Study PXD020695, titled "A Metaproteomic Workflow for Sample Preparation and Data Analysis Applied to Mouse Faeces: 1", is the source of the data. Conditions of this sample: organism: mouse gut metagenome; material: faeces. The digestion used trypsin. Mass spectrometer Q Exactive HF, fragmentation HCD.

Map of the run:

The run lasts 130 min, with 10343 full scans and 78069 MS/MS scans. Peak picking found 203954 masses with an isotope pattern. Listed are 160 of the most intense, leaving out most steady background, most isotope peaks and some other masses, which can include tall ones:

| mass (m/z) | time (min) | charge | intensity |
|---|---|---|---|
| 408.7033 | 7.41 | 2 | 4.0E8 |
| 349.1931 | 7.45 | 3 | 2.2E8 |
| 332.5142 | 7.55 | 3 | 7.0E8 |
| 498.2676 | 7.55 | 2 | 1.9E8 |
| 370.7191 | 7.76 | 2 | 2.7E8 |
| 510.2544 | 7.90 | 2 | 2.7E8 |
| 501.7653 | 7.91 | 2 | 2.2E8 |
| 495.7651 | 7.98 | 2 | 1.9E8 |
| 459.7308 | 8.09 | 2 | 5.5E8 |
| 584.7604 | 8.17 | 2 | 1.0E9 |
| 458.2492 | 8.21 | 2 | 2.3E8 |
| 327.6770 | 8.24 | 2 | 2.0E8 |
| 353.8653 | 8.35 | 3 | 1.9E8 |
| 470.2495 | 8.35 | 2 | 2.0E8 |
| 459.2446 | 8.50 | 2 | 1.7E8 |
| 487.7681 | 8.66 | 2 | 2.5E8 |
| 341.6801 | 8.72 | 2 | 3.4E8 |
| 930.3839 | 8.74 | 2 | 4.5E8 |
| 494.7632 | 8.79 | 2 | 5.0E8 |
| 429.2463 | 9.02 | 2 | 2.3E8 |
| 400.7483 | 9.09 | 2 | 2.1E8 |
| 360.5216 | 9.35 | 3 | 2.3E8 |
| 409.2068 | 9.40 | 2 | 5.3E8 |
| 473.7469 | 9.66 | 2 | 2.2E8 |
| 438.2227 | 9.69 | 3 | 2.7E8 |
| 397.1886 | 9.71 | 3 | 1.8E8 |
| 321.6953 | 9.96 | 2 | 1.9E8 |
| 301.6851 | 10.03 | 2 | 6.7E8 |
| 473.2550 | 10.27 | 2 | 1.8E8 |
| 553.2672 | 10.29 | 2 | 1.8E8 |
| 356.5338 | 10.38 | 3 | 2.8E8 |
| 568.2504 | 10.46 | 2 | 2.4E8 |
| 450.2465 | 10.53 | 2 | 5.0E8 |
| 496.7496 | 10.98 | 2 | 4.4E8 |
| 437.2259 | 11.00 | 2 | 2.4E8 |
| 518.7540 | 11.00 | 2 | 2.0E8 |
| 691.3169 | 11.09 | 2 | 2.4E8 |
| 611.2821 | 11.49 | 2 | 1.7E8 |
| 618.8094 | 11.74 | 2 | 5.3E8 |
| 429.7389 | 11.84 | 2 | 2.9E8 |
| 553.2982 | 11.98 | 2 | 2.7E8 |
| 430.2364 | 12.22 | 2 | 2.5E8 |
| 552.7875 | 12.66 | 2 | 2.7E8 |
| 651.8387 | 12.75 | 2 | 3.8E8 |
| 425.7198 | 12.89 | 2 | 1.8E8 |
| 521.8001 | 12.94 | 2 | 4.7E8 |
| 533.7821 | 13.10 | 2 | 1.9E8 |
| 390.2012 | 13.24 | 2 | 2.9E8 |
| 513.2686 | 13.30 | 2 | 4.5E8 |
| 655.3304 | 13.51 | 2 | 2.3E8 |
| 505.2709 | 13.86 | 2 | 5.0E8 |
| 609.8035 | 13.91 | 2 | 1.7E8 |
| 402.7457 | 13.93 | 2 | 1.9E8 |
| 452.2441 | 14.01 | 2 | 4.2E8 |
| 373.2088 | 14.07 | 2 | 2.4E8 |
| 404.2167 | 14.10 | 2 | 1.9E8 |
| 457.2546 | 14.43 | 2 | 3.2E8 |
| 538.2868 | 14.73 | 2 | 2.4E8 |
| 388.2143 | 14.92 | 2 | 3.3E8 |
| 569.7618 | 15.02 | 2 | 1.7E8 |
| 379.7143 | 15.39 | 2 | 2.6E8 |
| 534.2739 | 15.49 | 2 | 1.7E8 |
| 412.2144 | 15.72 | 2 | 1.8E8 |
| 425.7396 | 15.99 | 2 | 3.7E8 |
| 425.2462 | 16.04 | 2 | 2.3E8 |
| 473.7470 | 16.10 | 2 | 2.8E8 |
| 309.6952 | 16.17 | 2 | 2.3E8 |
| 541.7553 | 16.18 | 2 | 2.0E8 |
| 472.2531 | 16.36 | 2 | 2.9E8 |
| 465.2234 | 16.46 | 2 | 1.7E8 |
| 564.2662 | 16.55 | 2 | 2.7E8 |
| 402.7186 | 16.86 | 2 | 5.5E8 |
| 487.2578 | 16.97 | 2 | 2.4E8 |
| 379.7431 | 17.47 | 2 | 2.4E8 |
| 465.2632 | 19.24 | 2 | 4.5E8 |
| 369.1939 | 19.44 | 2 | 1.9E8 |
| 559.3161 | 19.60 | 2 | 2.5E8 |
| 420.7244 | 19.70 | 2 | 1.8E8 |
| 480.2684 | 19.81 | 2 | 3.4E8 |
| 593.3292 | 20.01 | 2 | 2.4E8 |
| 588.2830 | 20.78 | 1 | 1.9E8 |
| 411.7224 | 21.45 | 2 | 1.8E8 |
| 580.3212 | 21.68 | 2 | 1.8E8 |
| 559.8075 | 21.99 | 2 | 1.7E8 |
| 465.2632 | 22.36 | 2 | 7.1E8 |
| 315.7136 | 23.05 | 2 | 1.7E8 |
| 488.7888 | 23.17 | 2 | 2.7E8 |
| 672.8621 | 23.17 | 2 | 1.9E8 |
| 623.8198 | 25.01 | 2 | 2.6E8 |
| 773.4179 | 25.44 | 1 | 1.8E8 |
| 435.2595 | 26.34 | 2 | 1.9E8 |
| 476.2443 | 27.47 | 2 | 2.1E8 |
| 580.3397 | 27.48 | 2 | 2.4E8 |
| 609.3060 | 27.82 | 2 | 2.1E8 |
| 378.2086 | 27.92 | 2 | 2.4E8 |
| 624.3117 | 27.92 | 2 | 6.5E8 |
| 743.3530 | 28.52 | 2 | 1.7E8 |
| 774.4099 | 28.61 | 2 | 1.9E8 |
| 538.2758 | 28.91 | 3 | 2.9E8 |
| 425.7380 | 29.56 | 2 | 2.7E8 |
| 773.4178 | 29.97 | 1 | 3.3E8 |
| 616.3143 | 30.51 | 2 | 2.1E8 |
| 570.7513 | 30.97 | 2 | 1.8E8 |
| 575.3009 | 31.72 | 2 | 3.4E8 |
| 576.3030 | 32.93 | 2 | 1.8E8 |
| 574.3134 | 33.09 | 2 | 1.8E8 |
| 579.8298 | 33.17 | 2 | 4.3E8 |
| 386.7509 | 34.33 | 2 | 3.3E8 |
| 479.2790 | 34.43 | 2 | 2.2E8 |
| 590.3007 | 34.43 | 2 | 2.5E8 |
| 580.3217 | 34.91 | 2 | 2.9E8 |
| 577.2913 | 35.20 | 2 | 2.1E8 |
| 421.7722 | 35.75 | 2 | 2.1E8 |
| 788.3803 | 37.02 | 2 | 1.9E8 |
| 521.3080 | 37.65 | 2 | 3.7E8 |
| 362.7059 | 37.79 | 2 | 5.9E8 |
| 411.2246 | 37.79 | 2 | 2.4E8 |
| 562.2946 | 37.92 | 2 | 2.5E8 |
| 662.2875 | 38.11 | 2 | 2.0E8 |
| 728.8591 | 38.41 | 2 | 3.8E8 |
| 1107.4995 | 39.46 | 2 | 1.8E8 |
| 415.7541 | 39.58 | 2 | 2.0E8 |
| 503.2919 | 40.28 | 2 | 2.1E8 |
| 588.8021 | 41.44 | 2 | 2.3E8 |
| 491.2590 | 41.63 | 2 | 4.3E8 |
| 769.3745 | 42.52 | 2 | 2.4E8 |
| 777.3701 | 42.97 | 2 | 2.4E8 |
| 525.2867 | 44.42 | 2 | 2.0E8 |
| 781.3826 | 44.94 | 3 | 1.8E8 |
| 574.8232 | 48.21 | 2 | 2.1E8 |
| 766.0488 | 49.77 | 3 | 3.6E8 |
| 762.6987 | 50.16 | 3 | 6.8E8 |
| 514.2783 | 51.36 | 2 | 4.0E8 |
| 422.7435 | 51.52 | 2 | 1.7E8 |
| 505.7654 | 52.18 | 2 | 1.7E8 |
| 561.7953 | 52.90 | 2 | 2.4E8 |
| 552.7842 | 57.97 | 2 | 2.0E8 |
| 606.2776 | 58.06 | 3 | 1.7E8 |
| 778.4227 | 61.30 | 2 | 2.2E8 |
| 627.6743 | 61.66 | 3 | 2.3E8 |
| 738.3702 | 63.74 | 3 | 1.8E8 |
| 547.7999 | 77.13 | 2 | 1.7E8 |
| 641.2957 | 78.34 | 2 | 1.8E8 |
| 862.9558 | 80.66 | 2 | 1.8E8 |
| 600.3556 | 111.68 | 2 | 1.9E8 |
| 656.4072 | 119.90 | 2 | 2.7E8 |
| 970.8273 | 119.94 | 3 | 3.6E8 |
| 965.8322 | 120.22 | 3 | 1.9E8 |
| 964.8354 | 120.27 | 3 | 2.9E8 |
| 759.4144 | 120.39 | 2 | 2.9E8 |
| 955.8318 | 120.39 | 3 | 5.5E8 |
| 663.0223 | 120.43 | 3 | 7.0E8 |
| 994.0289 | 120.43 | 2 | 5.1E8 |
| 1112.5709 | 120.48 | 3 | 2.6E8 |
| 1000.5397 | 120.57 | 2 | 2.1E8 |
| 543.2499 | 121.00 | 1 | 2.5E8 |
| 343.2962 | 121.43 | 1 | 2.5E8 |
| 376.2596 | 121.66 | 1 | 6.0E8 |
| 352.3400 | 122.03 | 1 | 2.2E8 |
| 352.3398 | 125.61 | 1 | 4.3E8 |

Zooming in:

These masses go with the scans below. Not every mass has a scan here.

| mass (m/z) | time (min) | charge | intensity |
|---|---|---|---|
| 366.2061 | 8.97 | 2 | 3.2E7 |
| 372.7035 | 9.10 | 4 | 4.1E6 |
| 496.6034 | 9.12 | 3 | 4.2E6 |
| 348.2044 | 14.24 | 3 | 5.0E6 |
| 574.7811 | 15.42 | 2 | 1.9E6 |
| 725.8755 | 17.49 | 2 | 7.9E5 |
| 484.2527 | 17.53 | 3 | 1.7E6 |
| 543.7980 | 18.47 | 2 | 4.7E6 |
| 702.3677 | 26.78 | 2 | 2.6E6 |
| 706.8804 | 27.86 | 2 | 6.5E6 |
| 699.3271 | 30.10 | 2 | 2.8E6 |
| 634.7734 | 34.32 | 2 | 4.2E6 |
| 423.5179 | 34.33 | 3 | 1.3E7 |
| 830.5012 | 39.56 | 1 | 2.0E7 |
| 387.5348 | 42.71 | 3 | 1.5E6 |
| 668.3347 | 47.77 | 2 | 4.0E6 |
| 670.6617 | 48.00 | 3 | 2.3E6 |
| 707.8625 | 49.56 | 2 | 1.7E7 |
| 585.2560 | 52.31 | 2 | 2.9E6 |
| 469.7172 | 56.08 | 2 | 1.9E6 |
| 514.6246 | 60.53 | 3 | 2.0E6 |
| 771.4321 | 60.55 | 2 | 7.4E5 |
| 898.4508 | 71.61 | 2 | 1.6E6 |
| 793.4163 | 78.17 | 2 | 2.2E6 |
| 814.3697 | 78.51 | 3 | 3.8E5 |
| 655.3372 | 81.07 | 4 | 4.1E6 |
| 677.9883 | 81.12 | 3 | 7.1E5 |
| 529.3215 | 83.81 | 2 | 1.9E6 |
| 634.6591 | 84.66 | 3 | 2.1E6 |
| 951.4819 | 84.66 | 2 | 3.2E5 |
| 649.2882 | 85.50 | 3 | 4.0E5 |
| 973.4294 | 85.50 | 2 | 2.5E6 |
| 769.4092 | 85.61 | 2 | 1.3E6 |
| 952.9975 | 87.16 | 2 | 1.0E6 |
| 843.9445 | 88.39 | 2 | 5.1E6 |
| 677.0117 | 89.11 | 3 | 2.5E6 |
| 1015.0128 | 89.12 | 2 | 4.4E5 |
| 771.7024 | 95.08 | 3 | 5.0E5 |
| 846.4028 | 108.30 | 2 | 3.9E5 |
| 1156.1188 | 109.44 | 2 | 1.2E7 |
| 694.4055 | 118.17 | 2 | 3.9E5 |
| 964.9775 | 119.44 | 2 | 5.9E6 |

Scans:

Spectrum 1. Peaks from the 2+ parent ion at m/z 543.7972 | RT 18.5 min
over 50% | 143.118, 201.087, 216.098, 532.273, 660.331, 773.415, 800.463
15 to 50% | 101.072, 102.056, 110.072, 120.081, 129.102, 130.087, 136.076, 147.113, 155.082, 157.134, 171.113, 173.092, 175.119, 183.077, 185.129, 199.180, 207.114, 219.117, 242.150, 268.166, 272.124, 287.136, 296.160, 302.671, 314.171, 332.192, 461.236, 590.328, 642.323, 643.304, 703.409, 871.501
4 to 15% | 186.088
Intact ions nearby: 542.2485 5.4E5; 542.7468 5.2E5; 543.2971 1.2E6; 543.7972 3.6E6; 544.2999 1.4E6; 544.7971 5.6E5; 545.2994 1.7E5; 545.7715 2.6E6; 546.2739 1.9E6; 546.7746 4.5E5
Peak labels:
175.12: y1 +R
532.27: y4 +DLE
660.33: y5 +Q
773.42: y6 +I
201.09: b2 +EA
314.17: b3 +L
287.14: y2-NH3
642.32: y5-H2O
643.30: y5-NH3
183.08: b2-H2O
296.16: b3-H2O
102.06: a1
173.09: a2
101.07: Imm-Q
Call: EALIQDLER
Chance of being right: 90%
Other candidates: none in contention

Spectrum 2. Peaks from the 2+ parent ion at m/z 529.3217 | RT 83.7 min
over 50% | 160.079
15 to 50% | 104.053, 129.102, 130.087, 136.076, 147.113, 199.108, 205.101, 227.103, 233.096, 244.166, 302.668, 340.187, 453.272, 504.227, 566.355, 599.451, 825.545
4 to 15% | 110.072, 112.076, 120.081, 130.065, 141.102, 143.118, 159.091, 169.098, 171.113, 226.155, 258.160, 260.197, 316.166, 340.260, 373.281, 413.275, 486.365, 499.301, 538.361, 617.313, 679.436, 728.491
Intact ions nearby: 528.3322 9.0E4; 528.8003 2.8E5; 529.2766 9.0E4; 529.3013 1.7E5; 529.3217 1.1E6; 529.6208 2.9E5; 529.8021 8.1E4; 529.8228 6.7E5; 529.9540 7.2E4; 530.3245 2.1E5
Peak labels:
147.11: y1 +K
260.20: y2 +I
373.28: y3 +L
486.37: y4 +L
599.45: y5 +L
728.49: y6 +E
825.55: y7 +P
413.28: y7++
233.10: b2 +MT
129.10: y1-H2O
130.09: y1-NH3
205.10: a2
340.19: int(PEL)
340.26: int(LLL)
453.27: int(PELL)
566.36: int(PELLL)
679.44: int(PELLLI)
104.05: Imm-M
Call: MTPELLLIK
Chance of being right: 99%
Other candidates: none in contention

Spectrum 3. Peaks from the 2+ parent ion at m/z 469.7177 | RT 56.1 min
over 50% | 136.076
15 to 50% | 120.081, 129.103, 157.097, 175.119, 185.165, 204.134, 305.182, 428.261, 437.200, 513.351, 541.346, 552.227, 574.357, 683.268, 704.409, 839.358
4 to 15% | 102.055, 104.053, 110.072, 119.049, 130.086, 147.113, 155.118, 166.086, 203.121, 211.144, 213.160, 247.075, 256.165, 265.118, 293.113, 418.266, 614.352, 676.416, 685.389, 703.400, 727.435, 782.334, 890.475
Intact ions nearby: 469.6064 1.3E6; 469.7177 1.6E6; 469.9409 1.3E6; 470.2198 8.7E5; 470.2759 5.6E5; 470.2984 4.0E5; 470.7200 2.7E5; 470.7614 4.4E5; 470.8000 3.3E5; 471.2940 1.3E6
Peak labels:
175.12: y1 +R
437.20: y3 +MM
552.23: y4 +D
683.27: y5 +M
782.33: y6 +V
839.36: y7 +G
157.10: b2 +VG
256.17: b3 +V
129.10: a2
104.05: Imm-M
Call: VGVMDMMR
Chance of being right: 99%
Other candidates: none in contention

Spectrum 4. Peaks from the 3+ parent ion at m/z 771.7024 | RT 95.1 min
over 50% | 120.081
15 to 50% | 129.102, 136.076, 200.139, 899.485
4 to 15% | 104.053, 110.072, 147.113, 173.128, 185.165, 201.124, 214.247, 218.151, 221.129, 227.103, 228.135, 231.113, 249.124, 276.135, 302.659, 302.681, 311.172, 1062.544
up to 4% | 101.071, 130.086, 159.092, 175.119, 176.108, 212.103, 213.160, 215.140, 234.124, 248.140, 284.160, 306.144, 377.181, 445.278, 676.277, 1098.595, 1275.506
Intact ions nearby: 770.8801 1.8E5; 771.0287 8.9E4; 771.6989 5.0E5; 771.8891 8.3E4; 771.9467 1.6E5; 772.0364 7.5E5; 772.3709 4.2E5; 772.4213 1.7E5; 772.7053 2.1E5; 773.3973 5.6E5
Peak labels:
147.11: y1 +K
218.15: y2 +A
899.49: y8
1062.54: y9 +Y
276.14: b3 +AGF
377.18: b4 +T
129.10: y1-H2O
130.09: y1-NH3
200.14: y2-H2O
201.12: y2-NH3
101.07: a2
248.14: a3
221.13: int(FT-CO)
231.11: int(FT-H2O)
249.12: int(FT)
306.14: int(GFT)
104.05: Imm-M
110.07: Imm-H
120.08: Imm-F
136.08: Imm-Y
Call: AGFTSIMFDGSHYPID[Methyl]ENVAK
Chance of being right: 20%
Other candidates: AGFTSIMFDGSHYPIDE[Methyl]NVAK (10%)
Localization is not certain.

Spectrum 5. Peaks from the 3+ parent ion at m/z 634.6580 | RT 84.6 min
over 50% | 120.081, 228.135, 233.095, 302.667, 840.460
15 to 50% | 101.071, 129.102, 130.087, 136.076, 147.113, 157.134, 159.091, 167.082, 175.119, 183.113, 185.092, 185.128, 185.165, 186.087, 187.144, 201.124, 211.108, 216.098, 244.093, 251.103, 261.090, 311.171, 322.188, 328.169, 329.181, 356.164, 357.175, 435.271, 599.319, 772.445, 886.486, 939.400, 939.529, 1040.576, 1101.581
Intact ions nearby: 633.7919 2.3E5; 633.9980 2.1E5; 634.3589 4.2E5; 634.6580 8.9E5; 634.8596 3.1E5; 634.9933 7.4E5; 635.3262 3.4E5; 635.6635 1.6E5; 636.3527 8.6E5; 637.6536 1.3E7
Peak labels:
175.12: y1 +R
322.19: y2 +F
435.27: y3 +L
772.45: y6 +SHI
886.49: y7 +N
1101.58: y9 +SQ
261.09: b2 +EM
599.32: y10-NH3++
356.16: b3-H2O
233.10: a2
311.17: int(LSQ-H2O)
329.18: int(LSQ)
357.18: int(NEL)
101.07: Imm-Q
120.08: Imm-F
Call: EMIANELSQNSHILFR
Chance of being right: 90%
Other candidates: none in contention

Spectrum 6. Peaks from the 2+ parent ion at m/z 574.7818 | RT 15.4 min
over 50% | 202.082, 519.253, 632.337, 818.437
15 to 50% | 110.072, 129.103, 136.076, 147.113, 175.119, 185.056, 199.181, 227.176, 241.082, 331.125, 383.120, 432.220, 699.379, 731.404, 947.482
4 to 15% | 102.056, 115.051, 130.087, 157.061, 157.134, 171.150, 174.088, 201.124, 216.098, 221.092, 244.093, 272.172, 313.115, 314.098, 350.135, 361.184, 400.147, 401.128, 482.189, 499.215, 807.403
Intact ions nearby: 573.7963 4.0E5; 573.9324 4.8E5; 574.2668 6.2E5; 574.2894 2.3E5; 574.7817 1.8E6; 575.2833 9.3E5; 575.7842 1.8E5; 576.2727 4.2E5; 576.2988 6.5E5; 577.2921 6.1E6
Peak labels:
175.12: y1 +R
361.18: y3 +GE
432.22: y4 +A
519.25: y5 +S
632.34: y6 +I
731.40: y7 +V
818.44: y8 +S
947.48: y9 +E
202.08: b2 +SN
331.13: b3 +E
185.06: b2-NH3
313.12: b3-H2O
314.10: b3-NH3
400.15: b4-H2O
401.13: b4-NH3
499.22: b5-H2O
174.09: a2
201.12: int(IS)
216.10: int(SAG)
244.09: int(NE)
102.06: Imm-E
Call: SNESVISAGER
Chance of being right: 99%
Other candidates: none in contention

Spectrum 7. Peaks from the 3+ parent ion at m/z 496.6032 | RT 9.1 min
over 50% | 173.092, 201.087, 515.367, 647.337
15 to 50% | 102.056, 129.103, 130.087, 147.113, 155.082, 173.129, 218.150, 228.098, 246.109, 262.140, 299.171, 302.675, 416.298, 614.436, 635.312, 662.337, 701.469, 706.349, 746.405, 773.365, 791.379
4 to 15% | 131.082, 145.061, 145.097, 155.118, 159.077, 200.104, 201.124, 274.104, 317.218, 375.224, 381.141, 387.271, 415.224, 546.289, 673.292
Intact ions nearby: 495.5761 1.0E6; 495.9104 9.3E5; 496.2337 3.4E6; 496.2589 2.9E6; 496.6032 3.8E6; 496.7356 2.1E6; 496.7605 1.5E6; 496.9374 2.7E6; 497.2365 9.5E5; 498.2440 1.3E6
Peak labels:
147.11: y1 +K
416.30: y3 +LR
515.37: y4 +V
614.44: y5 +V
701.47: y6 +S
673.29: b6
129.10: y1-H2O
130.09: y1-NH3
662.34: b12-H2O++
102.06: Imm-E
Call: TRDENGNSVVLRK
Chance of being right: 99%
Other candidates: none in contention
Probably mixed in: SGTVTNDVAK (2+), giving b2 145.06, y2 218.15, b3 246.11, y3 317.22, y5 546.29, y6 647.34, y7 746.41

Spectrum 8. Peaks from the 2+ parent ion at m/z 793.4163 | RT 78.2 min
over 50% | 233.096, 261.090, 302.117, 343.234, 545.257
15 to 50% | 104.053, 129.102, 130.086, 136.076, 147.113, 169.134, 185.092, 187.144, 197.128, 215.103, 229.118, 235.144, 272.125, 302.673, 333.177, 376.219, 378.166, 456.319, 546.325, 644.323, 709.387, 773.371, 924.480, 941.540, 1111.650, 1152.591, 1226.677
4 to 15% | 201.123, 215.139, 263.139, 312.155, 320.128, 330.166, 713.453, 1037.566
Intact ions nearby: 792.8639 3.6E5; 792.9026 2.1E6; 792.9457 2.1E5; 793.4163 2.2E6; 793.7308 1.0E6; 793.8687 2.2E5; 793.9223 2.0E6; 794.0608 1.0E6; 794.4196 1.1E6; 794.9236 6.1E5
Peak labels:
147.11: y1 +K
343.23: y3 +PV
456.32: y4 +L
713.45: y7 +SGL
941.54: y9 +NN
1111.65: y11 +GL
1226.68: y12 +D
261.09: b2 +EM
129.10: y1-H2O
130.09: y1-NH3
233.10: a2
272.13: int(VDG)
104.05: Imm-M
Call: EMVDGLNNSGLLPVK
Chance of being right: 99%
Other candidates: none in contention

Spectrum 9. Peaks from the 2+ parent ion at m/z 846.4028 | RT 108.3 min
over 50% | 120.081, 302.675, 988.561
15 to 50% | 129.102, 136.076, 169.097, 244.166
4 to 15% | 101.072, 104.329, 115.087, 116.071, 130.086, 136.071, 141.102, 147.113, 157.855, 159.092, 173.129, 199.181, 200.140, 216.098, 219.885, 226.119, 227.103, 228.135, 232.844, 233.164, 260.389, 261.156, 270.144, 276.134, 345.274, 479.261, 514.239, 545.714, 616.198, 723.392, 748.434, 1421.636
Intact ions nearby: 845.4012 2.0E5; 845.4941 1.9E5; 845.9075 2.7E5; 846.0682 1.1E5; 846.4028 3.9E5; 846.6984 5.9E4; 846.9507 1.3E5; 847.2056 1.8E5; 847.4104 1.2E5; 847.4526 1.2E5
Peak labels:
147.11: y1 +K
261.16: y2 +N
479.26: y4 +FA
723.39: y6 +ML
169.10: b2 +AP
270.14: b3 +T
129.10: y1-H2O
130.09: y1-NH3
141.10: a2
120.08: Imm-F
Call: APTPEEVEDMLFANK isolated at M+1
Chance of being right: 85%
Other candidates: none in contention

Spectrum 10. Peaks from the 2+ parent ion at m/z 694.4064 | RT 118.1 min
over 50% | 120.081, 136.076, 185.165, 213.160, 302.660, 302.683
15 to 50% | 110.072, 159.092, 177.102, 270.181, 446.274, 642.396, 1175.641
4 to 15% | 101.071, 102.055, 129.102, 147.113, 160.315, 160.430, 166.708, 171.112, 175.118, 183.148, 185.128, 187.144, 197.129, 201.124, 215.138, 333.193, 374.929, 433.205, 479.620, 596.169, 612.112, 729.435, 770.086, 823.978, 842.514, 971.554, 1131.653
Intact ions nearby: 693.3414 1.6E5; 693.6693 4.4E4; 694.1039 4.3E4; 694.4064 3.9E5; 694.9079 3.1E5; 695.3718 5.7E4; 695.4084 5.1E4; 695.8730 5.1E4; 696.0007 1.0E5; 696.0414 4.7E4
Peak labels:
147.11: y1 +K
333.19: y2 +W
446.27: y3 +L
642.40: y5 +PV
729.44: y6 +S
842.51: y7 +L
971.55: y8 +E
1175.64: y10 +GF
213.16: b2 +LV
270.18: b3 +G
129.10: y1-H2O
185.17: a2
197.13: int(PV)
201.12: int(LS)
433.21: int(VGFE)
102.06: Imm-E
120.08: Imm-F
159.09: Imm-W
Call: LVGFELSPVLWK
Chance of being right: 99%
Other candidates: none in contention

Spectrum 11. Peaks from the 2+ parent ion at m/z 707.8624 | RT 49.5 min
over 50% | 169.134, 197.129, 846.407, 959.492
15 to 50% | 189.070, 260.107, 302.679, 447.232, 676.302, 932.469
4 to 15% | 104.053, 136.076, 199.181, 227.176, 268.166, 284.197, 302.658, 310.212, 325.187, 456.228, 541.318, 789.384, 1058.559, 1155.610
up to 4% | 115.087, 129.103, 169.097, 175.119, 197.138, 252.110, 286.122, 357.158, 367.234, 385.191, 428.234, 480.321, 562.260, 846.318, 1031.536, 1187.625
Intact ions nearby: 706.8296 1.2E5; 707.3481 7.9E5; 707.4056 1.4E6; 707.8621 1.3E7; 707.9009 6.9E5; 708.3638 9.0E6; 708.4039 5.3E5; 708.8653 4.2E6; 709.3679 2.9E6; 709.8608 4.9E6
Peak labels:
175.12: y1 +R
447.23: y5
562.26: y6 +D
676.30: y7 +N
789.38: y8 +L
846.41: y9 +G
959.49: y10 +I
1058.56: y11 +V
1155.61: y12 +P
189.07: b2 +MG
260.11: b3 +A
357.16: b4 +P
456.23: b5 +V
428.23: a5
169.10: int(AP)
169.13: int(PV-CO)
197.13: int(PV)
268.17: int(APV)
284.20: int(IGL)
310.21: int(PVI)
325.19: int(GAPV)
367.23: int(PVIG)
480.32: int(PVIGL)
104.05: Imm-M
Call: MGAPVIGLNDSGGAR
Chance of being right: 99%
Other candidates: none in contention

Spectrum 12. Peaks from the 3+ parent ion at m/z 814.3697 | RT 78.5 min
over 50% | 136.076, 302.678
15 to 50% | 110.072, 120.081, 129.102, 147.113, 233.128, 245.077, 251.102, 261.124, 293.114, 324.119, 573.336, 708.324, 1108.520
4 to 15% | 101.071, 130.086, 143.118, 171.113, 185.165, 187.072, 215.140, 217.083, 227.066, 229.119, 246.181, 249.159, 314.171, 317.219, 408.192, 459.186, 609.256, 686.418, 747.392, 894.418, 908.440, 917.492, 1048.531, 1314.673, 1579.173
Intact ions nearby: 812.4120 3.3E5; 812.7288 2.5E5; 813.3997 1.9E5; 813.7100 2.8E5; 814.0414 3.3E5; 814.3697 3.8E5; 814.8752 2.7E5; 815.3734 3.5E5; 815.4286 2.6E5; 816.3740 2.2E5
Peak labels:
147.11: y1 +K
246.18: y2 +V
317.22: y3 +A
747.39: y7
917.49: y9 +AV
1048.53: y10 +M
894.42: y17++
245.08: b2 +ED
129.10: y1-H2O
130.09: y1-NH3
227.07: b2-H2O
324.12: b3-H2O
217.08: a2
143.12: int(AV-CO)
171.11: int(AV)
187.07: int(DA)
229.12: int(VE)
233.13: int(PY-CO)
261.12: int(PY)
408.19: int(PYF)
110.07: Imm-H
120.08: Imm-F
136.08: Imm-Y
Call: EDPYFASDETHVMAVESVDAVK isolated at M+2
Chance of being right: 90%
Other candidates: none in contention

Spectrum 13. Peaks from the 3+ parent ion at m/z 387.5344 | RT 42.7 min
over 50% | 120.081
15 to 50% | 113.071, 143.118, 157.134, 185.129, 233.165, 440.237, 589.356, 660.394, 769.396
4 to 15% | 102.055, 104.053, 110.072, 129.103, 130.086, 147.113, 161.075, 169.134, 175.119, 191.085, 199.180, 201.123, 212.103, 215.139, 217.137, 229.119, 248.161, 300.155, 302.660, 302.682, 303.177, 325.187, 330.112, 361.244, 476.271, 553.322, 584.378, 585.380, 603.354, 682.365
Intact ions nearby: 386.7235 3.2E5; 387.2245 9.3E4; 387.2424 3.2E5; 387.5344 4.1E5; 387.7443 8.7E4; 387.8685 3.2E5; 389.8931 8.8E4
Peak labels:
175.12: y1 +R
303.18: y3 +AG
440.24: y4 +H
553.32: y5 +L
682.37: y6 +E
769.40: y7 +S
233.17: a2
102.06: Imm-E
104.05: Imm-M
110.07: Imm-H
120.08: Imm-F
Call: FLMSELHAGR
Chance of being right: 99%
Other candidates: none in contention

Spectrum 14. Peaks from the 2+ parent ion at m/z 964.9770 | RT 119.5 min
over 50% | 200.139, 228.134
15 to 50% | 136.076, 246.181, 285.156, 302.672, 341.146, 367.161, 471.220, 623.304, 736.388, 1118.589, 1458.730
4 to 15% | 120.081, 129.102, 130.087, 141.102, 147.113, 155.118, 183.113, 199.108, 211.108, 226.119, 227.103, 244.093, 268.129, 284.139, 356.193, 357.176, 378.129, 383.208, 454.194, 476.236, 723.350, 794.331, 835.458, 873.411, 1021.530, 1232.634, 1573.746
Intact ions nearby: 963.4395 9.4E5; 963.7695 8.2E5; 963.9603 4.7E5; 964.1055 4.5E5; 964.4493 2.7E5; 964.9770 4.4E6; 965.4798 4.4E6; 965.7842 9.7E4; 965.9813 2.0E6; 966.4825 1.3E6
Peak labels:
147.11: y1 +K
246.18: y2 +V
476.24: y4 +DD
623.30: y5 +F
736.39: y6 +I
835.46: y7 +V
1021.53: y8 +W
1118.59: y9 +P
1232.63: y10 +N
1458.73: y12 +PE
1573.75: y13 +D
228.13: b2 +NL
285.16: b3 +G
356.19: b4 +A
471.22: b5 +D
129.10: y1-H2O
130.09: y1-NH3
211.11: b2-NH3
268.13: b3-NH3
454.19: b5-NH3
794.33: b8-NH3
200.14: a2
199.11: int(PE-CO)
227.10: int(PE)
244.09: int(EN)
284.14: int(PW)
341.15: int(PEN)
357.18: int(LGAD)
378.13: int(FDD)
383.21: int(PWV)
723.35: int(PENPWV)
120.08: Imm-F
Call: NLGADPENPWVIFDDVK
Chance of being right: 99%
Other candidates: none in contention

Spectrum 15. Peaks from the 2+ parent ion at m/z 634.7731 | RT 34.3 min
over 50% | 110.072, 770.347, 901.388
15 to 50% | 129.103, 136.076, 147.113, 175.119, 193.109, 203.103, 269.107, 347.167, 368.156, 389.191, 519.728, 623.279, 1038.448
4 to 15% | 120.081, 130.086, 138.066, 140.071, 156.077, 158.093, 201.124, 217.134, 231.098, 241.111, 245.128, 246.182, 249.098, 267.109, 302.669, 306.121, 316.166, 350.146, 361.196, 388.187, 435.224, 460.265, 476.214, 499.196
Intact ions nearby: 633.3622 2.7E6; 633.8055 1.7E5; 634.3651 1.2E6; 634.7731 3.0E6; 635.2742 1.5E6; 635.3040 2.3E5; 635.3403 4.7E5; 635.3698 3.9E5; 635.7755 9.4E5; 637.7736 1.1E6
Peak labels:
175.12: y1 +R
347.17: y3 +GD
476.21: y4 +E
623.28: y5 +F
770.35: y6 +F
901.39: y7 +M
1038.45: y8 +H
519.73: y8++
231.10: b2 +TE
368.16: b3 +H
499.20: b4 +M
158.09: y1-NH3
350.15: b3-H2O
203.10: a2
241.11: int(HM-CO)
249.10: int(EH-H2O)
267.11: int(EH)
269.11: int(HM)
110.07: Imm-H
120.08: Imm-F
Call: TEHMFFEGDR
Chance of being right: 99%
Other candidates: none in contention

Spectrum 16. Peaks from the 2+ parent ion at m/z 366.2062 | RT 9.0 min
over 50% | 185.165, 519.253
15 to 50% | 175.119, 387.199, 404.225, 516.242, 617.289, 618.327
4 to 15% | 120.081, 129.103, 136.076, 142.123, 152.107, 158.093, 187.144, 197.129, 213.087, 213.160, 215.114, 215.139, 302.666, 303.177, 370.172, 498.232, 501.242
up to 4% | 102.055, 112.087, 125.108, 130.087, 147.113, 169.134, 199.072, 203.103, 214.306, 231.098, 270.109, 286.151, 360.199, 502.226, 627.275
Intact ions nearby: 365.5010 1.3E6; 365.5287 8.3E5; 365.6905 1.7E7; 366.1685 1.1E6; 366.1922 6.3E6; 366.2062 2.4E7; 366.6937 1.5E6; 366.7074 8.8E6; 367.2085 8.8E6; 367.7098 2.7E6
Peak labels:
175.12: y1 +R
303.18: y3 +AG
404.23: y4 +T
519.25: y5 +D
618.33: y6 +V
213.16: b2 +LV
158.09: y1-NH3
215.11: y2-NH3
286.15: y3-NH3
387.20: y4-NH3
501.24: y5-H2O
502.23: y5-NH3
185.17: a2
112.09: Imm-R-NH3
Call: LVDTAGR
Chance of being right: 50%
Other candidates: IVDTAGR (50%)
I/L variants: identical fragment masses.

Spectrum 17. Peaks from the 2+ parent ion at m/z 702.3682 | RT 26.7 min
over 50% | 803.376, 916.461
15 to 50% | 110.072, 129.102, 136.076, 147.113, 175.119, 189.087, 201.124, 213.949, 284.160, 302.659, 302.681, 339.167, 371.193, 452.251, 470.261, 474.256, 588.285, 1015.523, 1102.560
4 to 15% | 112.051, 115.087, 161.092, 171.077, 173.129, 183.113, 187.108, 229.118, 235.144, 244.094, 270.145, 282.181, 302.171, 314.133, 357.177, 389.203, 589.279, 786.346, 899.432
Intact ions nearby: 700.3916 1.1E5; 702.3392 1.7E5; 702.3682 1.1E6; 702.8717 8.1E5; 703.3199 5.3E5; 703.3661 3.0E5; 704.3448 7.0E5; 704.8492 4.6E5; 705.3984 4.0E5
Peak labels:
175.12: y1 +R
588.29: y5
803.38: y7 +TN
916.46: y8 +I
1015.52: y9 +V
1102.56: y10 +S
189.09: b2 +TS
302.17: b3 +I
389.20: b4 +S
786.35: y7-NH3
899.43: y8-NH3
171.08: b2-H2O
284.16: b3-H2O
371.19: b4-H2O
470.26: b5-H2O
161.09: a2
173.13: int(SI-CO)
183.11: int(SI-H2O)
187.11: int(SV)
201.12: int(SI)
Call: TSISVITNGNNQR
Chance of being right: 99%
Other candidates: none in contention

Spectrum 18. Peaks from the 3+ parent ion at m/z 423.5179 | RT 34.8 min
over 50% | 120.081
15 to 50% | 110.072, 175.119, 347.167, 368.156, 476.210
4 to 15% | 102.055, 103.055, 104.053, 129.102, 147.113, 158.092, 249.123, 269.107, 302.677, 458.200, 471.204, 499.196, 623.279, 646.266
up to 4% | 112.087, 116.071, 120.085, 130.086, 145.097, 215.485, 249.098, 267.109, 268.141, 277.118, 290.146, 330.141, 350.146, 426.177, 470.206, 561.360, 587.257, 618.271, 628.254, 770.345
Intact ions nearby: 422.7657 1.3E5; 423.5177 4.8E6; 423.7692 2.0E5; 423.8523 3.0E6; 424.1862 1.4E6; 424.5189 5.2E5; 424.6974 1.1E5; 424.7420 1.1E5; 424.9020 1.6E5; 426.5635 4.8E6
The same neutral mass as scan 15, at another charge and at about the same time. Shared peaks include scan 15's b3, b4, y1, y3, y4, y5 and y6.
Peak labels:
175.12: y1 +R
290.15: y2 +D
347.17: y3 +G
476.21: y4 +E
623.28: y5 +F
770.35: y6 +F
368.16: b3 +TEH
499.20: b4 +M
646.27: b5 +F
158.09: y1-NH3
330.14: y3-NH3
458.20: y4-H2O
350.15: b3-H2O
628.25: b5-H2O
471.20: a4
618.27: a5
249.10: int(EH-H2O)
249.12: int(FE-CO)
267.11: int(EH)
269.11: int(HM)
277.12: int(FE)
102.06: Imm-E
104.05: Imm-M
110.07: Imm-H
112.09: Imm-R-NH3
120.08: Imm-F
Call: TEHMFFEGDR
Chance of being right: 99%
Other candidates: none in contention

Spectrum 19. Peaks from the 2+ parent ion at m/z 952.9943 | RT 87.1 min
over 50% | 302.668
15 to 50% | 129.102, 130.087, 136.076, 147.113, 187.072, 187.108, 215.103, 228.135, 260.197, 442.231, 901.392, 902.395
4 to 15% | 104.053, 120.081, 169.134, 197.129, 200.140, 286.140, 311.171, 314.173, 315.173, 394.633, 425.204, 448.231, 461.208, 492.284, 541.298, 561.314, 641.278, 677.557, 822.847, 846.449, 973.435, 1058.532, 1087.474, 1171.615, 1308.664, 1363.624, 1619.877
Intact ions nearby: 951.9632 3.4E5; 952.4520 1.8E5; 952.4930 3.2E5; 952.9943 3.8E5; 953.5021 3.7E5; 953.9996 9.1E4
Peak labels:
147.11: y1 +K
260.20: y2 +L
492.28: y4 +TM
1058.53: y8
1171.62: y9 +L
1308.66: y10 +H
187.07: b2 +GE
286.14: b3 +V
846.45: b8
129.10: y1-H2O
130.09: y1-NH3
311.17: int(PVN)
448.23: int(PVNH)
561.31: int(PVNHL)
104.05: Imm-M
120.08: Imm-F
136.08: Imm-Y
Call: GEVPVNHLFQQYTMLK isolated at M+1
Chance of being right: 99%
Other candidates: none in contention

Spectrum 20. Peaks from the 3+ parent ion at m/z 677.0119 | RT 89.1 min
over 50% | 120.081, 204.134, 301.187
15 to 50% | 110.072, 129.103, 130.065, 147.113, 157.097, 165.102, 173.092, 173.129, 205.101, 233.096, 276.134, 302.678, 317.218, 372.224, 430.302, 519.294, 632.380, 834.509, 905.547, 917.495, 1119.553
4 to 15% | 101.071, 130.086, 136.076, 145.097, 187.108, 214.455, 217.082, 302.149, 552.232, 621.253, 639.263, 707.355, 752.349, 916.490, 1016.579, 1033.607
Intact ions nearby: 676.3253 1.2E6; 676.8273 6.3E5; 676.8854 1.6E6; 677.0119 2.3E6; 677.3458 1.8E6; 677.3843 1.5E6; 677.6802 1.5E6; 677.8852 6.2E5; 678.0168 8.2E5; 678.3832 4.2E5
Peak labels:
147.11: y1 +K
204.13: y2 +G
301.19: y3 +P
372.22: y4 +A
519.29: y5 +F
632.38: y6 +L
552.23: b4
639.26: b5 +S
752.35: b6 +L
129.10: y1-H2O
130.09: y1-NH3
187.11: y2-NH3
621.25: b5-H2O
217.08: int(TD)
110.07: Imm-H
120.08: Imm-F
Call: HNNWSLGTDTGTLLFAPGK
Chance of being right: 99%
Other candidates: none in contention
Probably mixed in: ATFQAYQILIGK (2+), giving b2 173.09, y3 317.22, y4 430.30, y7 834.51, y8 905.55, y9 1033.61

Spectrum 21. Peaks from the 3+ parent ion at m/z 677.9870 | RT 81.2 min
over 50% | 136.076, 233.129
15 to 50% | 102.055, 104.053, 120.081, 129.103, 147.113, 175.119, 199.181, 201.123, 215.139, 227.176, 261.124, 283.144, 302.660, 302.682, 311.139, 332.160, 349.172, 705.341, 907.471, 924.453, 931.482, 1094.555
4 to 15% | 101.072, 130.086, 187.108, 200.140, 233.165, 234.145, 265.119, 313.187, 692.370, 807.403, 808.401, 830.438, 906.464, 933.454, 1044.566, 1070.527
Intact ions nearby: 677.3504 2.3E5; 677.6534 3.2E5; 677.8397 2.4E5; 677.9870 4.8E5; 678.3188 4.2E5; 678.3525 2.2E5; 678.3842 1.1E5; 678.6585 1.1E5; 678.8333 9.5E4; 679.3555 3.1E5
Peak labels:
147.11: y1 +K
349.17: y3 +SD
933.45: y8
227.18: b2 +LI
705.34: b6
129.10: y1-H2O
130.09: y1-NH3
199.18: a2
101.07: Imm-Q
102.06: Imm-E
136.08: Imm-Y
Call: LIYEGEYTEDIQDLSDK isolated at M+1
Chance of being right: 90%
Other candidates: none in contention

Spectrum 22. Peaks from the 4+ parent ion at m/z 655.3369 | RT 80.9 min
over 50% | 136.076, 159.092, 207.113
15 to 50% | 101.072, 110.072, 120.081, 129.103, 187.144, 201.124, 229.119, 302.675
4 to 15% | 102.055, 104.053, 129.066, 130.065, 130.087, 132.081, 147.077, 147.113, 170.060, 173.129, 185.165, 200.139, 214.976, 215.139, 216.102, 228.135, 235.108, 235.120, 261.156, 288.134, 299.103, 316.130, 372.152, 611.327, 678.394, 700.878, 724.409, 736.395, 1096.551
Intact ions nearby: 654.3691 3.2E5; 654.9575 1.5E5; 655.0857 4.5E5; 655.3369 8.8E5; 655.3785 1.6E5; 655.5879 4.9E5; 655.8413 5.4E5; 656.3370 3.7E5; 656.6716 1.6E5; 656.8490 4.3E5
Peak labels:
147.11: y1 +K
261.16: y2 +N
611.33: y5 +NHV
724.41: y6 +I
235.11: b2 +AY
129.10: y1-H2O
130.09: y1-NH3
207.11: a2
129.07: int(GA)
200.14: int(NI-CO)
228.14: int(NI)
235.12: int(PH)
288.13: int(WE-CO)
316.13: int(WE)
372.15: int(DGAQ)
101.07: Imm-Q
102.06: Imm-E
110.07: Imm-H
136.08: Imm-Y
159.09: Imm-W
Call: AYWEDGAQIIAPHDVNIINHVNK isolated at M+1
Chance of being right: 35%
Other candidates: AYWEDGAQIIAPHDVN[Deamidated]IINHVNK (20%)
Either deamidation, or the instrument picked a heavier isotope.

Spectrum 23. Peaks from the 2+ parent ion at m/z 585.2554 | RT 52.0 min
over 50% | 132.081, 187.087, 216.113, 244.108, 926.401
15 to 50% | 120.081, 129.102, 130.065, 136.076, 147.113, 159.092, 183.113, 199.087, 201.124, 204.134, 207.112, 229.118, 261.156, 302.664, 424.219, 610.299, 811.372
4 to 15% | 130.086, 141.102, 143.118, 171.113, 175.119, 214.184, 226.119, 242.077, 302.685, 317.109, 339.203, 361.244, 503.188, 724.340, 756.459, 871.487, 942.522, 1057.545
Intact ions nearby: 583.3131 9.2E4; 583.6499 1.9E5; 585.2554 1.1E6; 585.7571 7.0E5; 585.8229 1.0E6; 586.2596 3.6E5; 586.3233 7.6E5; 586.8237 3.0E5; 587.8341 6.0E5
Peak labels:
147.11: y1 +K
204.13: y2 +G
261.16: y3 +G
424.22: y4 +Y
610.30: y5 +W
724.34: y6 +N
811.37: y7 +S
926.40: y8 +D
244.11: b2 +GW
129.10: y1-H2O
130.09: y1-NH3
216.11: a2
317.11: int(DSN)
503.19: int(WDSN)
136.08: Imm-Y
159.09: Imm-W
Call: GWDSNWYGGK
Chance of being right: 99%
Other candidates: none in contention

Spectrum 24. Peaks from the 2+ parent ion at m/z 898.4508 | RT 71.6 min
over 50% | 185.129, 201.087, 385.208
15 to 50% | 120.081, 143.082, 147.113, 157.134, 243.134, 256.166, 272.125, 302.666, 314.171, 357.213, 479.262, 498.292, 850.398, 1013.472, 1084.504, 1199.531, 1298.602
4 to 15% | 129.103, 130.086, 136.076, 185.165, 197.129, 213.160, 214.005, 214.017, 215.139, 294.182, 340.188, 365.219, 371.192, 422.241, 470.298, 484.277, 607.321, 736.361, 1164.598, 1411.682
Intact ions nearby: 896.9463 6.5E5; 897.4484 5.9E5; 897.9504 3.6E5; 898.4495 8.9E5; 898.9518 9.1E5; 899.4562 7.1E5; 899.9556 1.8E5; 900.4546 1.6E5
Peak labels: no assignments
Call: unknown

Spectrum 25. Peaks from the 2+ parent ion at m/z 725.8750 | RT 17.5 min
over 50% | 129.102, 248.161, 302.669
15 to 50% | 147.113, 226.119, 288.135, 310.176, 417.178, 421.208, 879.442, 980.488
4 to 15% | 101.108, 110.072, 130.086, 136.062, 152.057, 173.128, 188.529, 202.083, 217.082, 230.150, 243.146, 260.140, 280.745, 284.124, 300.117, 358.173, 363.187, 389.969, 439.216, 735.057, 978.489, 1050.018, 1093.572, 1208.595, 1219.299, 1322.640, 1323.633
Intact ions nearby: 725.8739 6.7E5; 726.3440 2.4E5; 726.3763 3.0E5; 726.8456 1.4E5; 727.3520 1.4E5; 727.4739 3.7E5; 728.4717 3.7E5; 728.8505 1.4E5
Peak labels:
147.11: y1 +K
248.16: y2 +T
363.19: y3 +D
879.44: y9
980.49: y10 +T
1093.57: y11 +L
1208.60: y12 +D
1322.64: y13 +N
243.15: b2 +KN
358.17: b3 +D
129.10: y1-H2O
130.09: y1-NH3
230.15: y2-H2O
226.12: b2-NH3
101.11: a1
1323.63: y13 13C
Call: KNDLTGSVSSVDTK
Chance of being right: 99%
Other candidates: none in contention

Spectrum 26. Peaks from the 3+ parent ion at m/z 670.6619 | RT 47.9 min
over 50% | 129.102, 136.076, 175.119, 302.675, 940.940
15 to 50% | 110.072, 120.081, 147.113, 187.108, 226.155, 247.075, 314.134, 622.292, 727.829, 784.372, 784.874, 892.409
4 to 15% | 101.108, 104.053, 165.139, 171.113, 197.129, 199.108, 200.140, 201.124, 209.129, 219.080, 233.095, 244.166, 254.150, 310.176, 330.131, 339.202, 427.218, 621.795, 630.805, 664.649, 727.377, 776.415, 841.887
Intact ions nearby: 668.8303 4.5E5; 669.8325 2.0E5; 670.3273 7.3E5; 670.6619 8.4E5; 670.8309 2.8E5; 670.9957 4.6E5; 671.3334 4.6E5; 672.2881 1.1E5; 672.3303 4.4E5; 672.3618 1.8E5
Peak labels:
175.12: y1 +R
209.13: y3++ +LE
727.38: y5 +FY
621.80: y9++
727.83: y11++ +PD
784.37: y12++ +I
841.89: y13++ +D
892.41: y14++ +T
940.94: y15++ +P
226.16: b2 +KP
310.18: b3-NH3
101.11: a1
664.65: precursor-NH3+++
171.11: int(PT-CO)
199.11: int(PT)
314.13: int(PTD)
427.22: int(PTDI)
120.08: Imm-F
136.08: Imm-Y
622.29: y9++ 13C
784.87: y12++ 13C
Call: KPTDIPDEDRDFYLER isolated at M+1
Chance of being right: 99%
Other candidates: none in contention

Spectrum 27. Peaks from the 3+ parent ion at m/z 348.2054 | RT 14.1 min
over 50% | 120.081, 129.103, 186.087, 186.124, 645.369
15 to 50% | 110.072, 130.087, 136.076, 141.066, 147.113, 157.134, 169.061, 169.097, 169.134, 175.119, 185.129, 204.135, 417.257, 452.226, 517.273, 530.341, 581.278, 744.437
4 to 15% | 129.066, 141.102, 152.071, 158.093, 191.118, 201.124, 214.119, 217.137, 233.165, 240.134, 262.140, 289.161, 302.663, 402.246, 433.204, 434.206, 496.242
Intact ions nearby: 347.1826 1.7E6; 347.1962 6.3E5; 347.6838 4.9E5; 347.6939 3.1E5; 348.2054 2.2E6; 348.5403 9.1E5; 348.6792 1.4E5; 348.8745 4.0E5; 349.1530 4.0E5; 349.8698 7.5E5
Peak labels:
147.11: y1 +K
417.26: y3 +NR
530.34: y4 +L
645.37: y5 +D
744.44: y6 +V
185.13: b2 +LA
129.10: y1-H2O
130.09: y1-NH3
496.24: b5-NH3
157.13: a2
Call: LANVDLNRK
Chance of being right: 99%
Other candidates: none in contention

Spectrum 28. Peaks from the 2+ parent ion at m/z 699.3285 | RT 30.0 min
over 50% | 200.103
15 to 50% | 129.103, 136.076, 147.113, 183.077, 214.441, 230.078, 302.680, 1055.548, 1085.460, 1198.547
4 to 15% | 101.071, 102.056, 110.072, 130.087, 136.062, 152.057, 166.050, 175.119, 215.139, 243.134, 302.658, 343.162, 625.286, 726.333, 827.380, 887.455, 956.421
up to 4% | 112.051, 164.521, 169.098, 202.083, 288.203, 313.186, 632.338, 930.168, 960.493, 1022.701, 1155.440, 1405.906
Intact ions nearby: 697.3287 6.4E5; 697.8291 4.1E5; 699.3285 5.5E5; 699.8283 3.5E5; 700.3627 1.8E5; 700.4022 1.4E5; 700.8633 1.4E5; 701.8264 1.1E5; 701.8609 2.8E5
Peak labels:
147.11: y1 +K
726.33: y6
827.38: y7 +T
956.42: y8 +E
1085.46: y9 +E
1198.55: y10 +I
200.10: b2 +AQ
313.19: b3 +I
129.10: y1-H2O
130.09: y1-NH3
183.08: b2-NH3
215.14: int(IE-CO)
243.13: int(IE)
101.07: Imm-Q
102.06: Imm-E
Call: AQIEETSSEFD[Methyl]K
Chance of being right: 50%
Other candidates: AQIEETSSE[Methyl]FDK (25%)
Localization is not certain.

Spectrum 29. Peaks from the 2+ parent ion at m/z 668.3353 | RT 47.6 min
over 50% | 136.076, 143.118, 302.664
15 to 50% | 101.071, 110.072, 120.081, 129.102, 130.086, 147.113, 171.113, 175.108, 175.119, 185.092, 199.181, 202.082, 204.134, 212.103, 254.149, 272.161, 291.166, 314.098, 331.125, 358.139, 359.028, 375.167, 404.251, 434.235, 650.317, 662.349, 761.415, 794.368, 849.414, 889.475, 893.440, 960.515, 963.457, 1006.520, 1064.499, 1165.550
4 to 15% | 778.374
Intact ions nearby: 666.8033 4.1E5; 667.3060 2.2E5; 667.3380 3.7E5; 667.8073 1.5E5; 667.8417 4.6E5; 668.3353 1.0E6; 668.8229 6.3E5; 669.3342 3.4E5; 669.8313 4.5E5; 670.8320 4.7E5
Peak labels:
147.11: y1 +K
204.13: y2 +G
291.17: y3 +S
404.25: y4 +L
650.32: y6 +DM
778.37: y7 +Q
849.41: y8 +A
963.46: y9 +N
1064.50: y10 +T
1165.55: y11 +T
171.11: b2 +GI
272.16: b3 +T
129.10: y1-H2O
130.09: y1-NH3
254.15: b3-H2O
143.12: a2
101.07: Imm-Q
Call: GITTNAQDMLSGK
Chance of being right: 99%
Other candidates: none in contention

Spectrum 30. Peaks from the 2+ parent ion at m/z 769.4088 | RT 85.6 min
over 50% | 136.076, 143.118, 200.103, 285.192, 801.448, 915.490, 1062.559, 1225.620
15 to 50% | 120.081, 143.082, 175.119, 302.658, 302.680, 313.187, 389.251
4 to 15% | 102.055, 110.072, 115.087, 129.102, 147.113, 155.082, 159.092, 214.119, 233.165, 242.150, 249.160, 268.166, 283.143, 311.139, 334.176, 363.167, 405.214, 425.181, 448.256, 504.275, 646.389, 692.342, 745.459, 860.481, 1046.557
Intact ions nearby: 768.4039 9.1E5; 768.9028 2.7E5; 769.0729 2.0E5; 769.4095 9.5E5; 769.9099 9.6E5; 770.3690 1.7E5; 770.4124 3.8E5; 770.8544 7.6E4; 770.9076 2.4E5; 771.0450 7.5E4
Peak labels:
175.12: y1 +R
389.25: y3 +IT
504.28: y4 +D
801.45: y7 +PSL
915.49: y8 +N
1062.56: y9 +F
1225.62: y10 +Y
143.08: b2 +AA
200.10: b3 +G
313.19: b4 +I
115.09: a2
285.19: a4
242.15: int(AGI)
283.14: int(YF-CO)
311.14: int(YF)
334.18: int(GIY)
405.21: int(AGIY)
425.18: int(YFN)
120.08: Imm-F
136.08: Imm-Y
Call: AAGIYFNPSLDITR
Chance of being right: 99%
Other candidates: none in contention

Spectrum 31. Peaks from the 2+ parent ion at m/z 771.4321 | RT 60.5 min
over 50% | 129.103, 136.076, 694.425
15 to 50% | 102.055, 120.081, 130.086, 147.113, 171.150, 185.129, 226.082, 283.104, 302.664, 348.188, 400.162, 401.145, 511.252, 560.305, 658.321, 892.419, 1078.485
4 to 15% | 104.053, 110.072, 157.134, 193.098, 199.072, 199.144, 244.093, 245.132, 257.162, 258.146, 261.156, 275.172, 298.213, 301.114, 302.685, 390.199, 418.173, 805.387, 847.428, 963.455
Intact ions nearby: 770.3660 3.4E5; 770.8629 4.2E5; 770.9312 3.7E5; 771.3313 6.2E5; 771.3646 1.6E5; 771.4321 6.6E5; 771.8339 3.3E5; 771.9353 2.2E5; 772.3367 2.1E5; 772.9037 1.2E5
Peak labels:
147.11: y1 +K
275.17: y2 +Q
390.20: y3 +D
847.43: y7
694.43: b6
129.10: y1-H2O
130.09: y1-NH3
257.16: y2-H2O
258.15: y2-NH3
120.08: Imm-F
Call: RVILPDPVFNDQK isolated at M+1
Chance of being right: 85%
Other candidates: none in contention

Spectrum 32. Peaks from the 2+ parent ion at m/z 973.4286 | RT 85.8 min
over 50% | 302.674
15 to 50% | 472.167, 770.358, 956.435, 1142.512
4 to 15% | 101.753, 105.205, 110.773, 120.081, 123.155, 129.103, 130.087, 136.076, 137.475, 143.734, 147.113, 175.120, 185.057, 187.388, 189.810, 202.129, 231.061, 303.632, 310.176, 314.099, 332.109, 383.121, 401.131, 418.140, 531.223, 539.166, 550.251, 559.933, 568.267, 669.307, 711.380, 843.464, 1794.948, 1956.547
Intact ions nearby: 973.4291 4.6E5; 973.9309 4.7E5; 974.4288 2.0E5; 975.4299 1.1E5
Peak labels:
147.11: y1 +K
310.18: y2 +Y
568.27: y4 +EE
669.31: y5 +T
770.36: y6 +T
956.44: y7 +W
1142.51: y8 +W
231.06: b2 +DD
332.11: b3 +T
129.10: y1-H2O
130.09: y1-NH3
550.25: y4-H2O
314.10: b3-H2O
401.13: b4-H2O
472.17: b5-H2O
136.08: Imm-Y
Call: DDTSANSIWWTTEEYK
Chance of being right: 99%
Other candidates: none in contention

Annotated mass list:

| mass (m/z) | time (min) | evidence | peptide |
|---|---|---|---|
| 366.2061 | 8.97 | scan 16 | LVDTAGR (I or L uncertain) |
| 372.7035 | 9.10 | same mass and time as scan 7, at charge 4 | TRDENGNSVVLRK |
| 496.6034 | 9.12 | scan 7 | TRDENGNSVVLRK |
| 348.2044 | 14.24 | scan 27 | LANVDLNRK |
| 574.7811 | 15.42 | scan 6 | SNESVISAGER |
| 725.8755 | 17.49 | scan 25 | KNDLTGSVSSVDTK |
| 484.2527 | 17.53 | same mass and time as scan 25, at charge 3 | KNDLTGSVSSVDTK |
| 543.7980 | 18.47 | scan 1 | EALIQDLER |
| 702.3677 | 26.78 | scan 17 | TSISVITNGNNQR |
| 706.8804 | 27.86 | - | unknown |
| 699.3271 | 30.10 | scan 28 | AQIEETSSEFD[Methyl]K (uncertain) |
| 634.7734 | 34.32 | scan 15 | TEHMFFEGDR |
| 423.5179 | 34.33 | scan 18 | TEHMFFEGDR |
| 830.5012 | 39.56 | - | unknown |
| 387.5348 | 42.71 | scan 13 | FLMSELHAGR |
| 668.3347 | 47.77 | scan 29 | GITTNAQDMLSGK |
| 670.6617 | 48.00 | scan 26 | KPTDIPDEDRDFYLER isolated at M+1 |
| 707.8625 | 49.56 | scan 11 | MGAPVIGLNDSGGAR |
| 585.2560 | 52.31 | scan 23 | GWDSNWYGGK |
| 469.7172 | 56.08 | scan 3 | VGVMDMMR |
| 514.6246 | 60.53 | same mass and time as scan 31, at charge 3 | RVILPDPVFNDQK isolated at M+1 |
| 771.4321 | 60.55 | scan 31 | RVILPDPVFNDQK isolated at M+1 |
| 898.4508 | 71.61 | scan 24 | unknown |
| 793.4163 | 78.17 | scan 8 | EMVDGLNNSGLLPVK |
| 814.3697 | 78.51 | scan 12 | EDPYFASDETHVMAVESVDAVK isolated at M+2 |
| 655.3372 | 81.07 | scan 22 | AYWEDGAQIIAPHDVNIINHVNK isolated at M+1 (only a guess) |
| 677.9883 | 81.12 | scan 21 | LIYEGEYTEDIQDLSDK isolated at M+1 |
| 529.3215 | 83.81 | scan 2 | MTPELLLIK |
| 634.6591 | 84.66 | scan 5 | EMIANELSQNSHILFR |
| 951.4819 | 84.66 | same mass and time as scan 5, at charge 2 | EMIANELSQNSHILFR |
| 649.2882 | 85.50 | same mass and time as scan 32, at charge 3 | DDTSANSIWWTTEEYK |
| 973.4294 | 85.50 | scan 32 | DDTSANSIWWTTEEYK |
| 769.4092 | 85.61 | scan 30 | AAGIYFNPSLDITR |
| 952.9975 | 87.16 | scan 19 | GEVPVNHLFQQYTMLK isolated at M+1 |
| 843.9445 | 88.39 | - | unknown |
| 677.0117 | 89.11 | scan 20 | HNNWSLGTDTGTLLFAPGK |
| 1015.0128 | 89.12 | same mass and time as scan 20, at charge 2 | HNNWSLGTDTGTLLFAPGK |
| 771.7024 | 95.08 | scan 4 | AGFTSIMFDGSHYPID[Methyl]ENVAK (only a guess) |
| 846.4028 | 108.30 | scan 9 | APTPEEVEDMLFANK isolated at M+1 |
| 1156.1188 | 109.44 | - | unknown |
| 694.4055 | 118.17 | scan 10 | LVGFELSPVLWK |
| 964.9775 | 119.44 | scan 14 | NLGADPENPWVIFDDVK |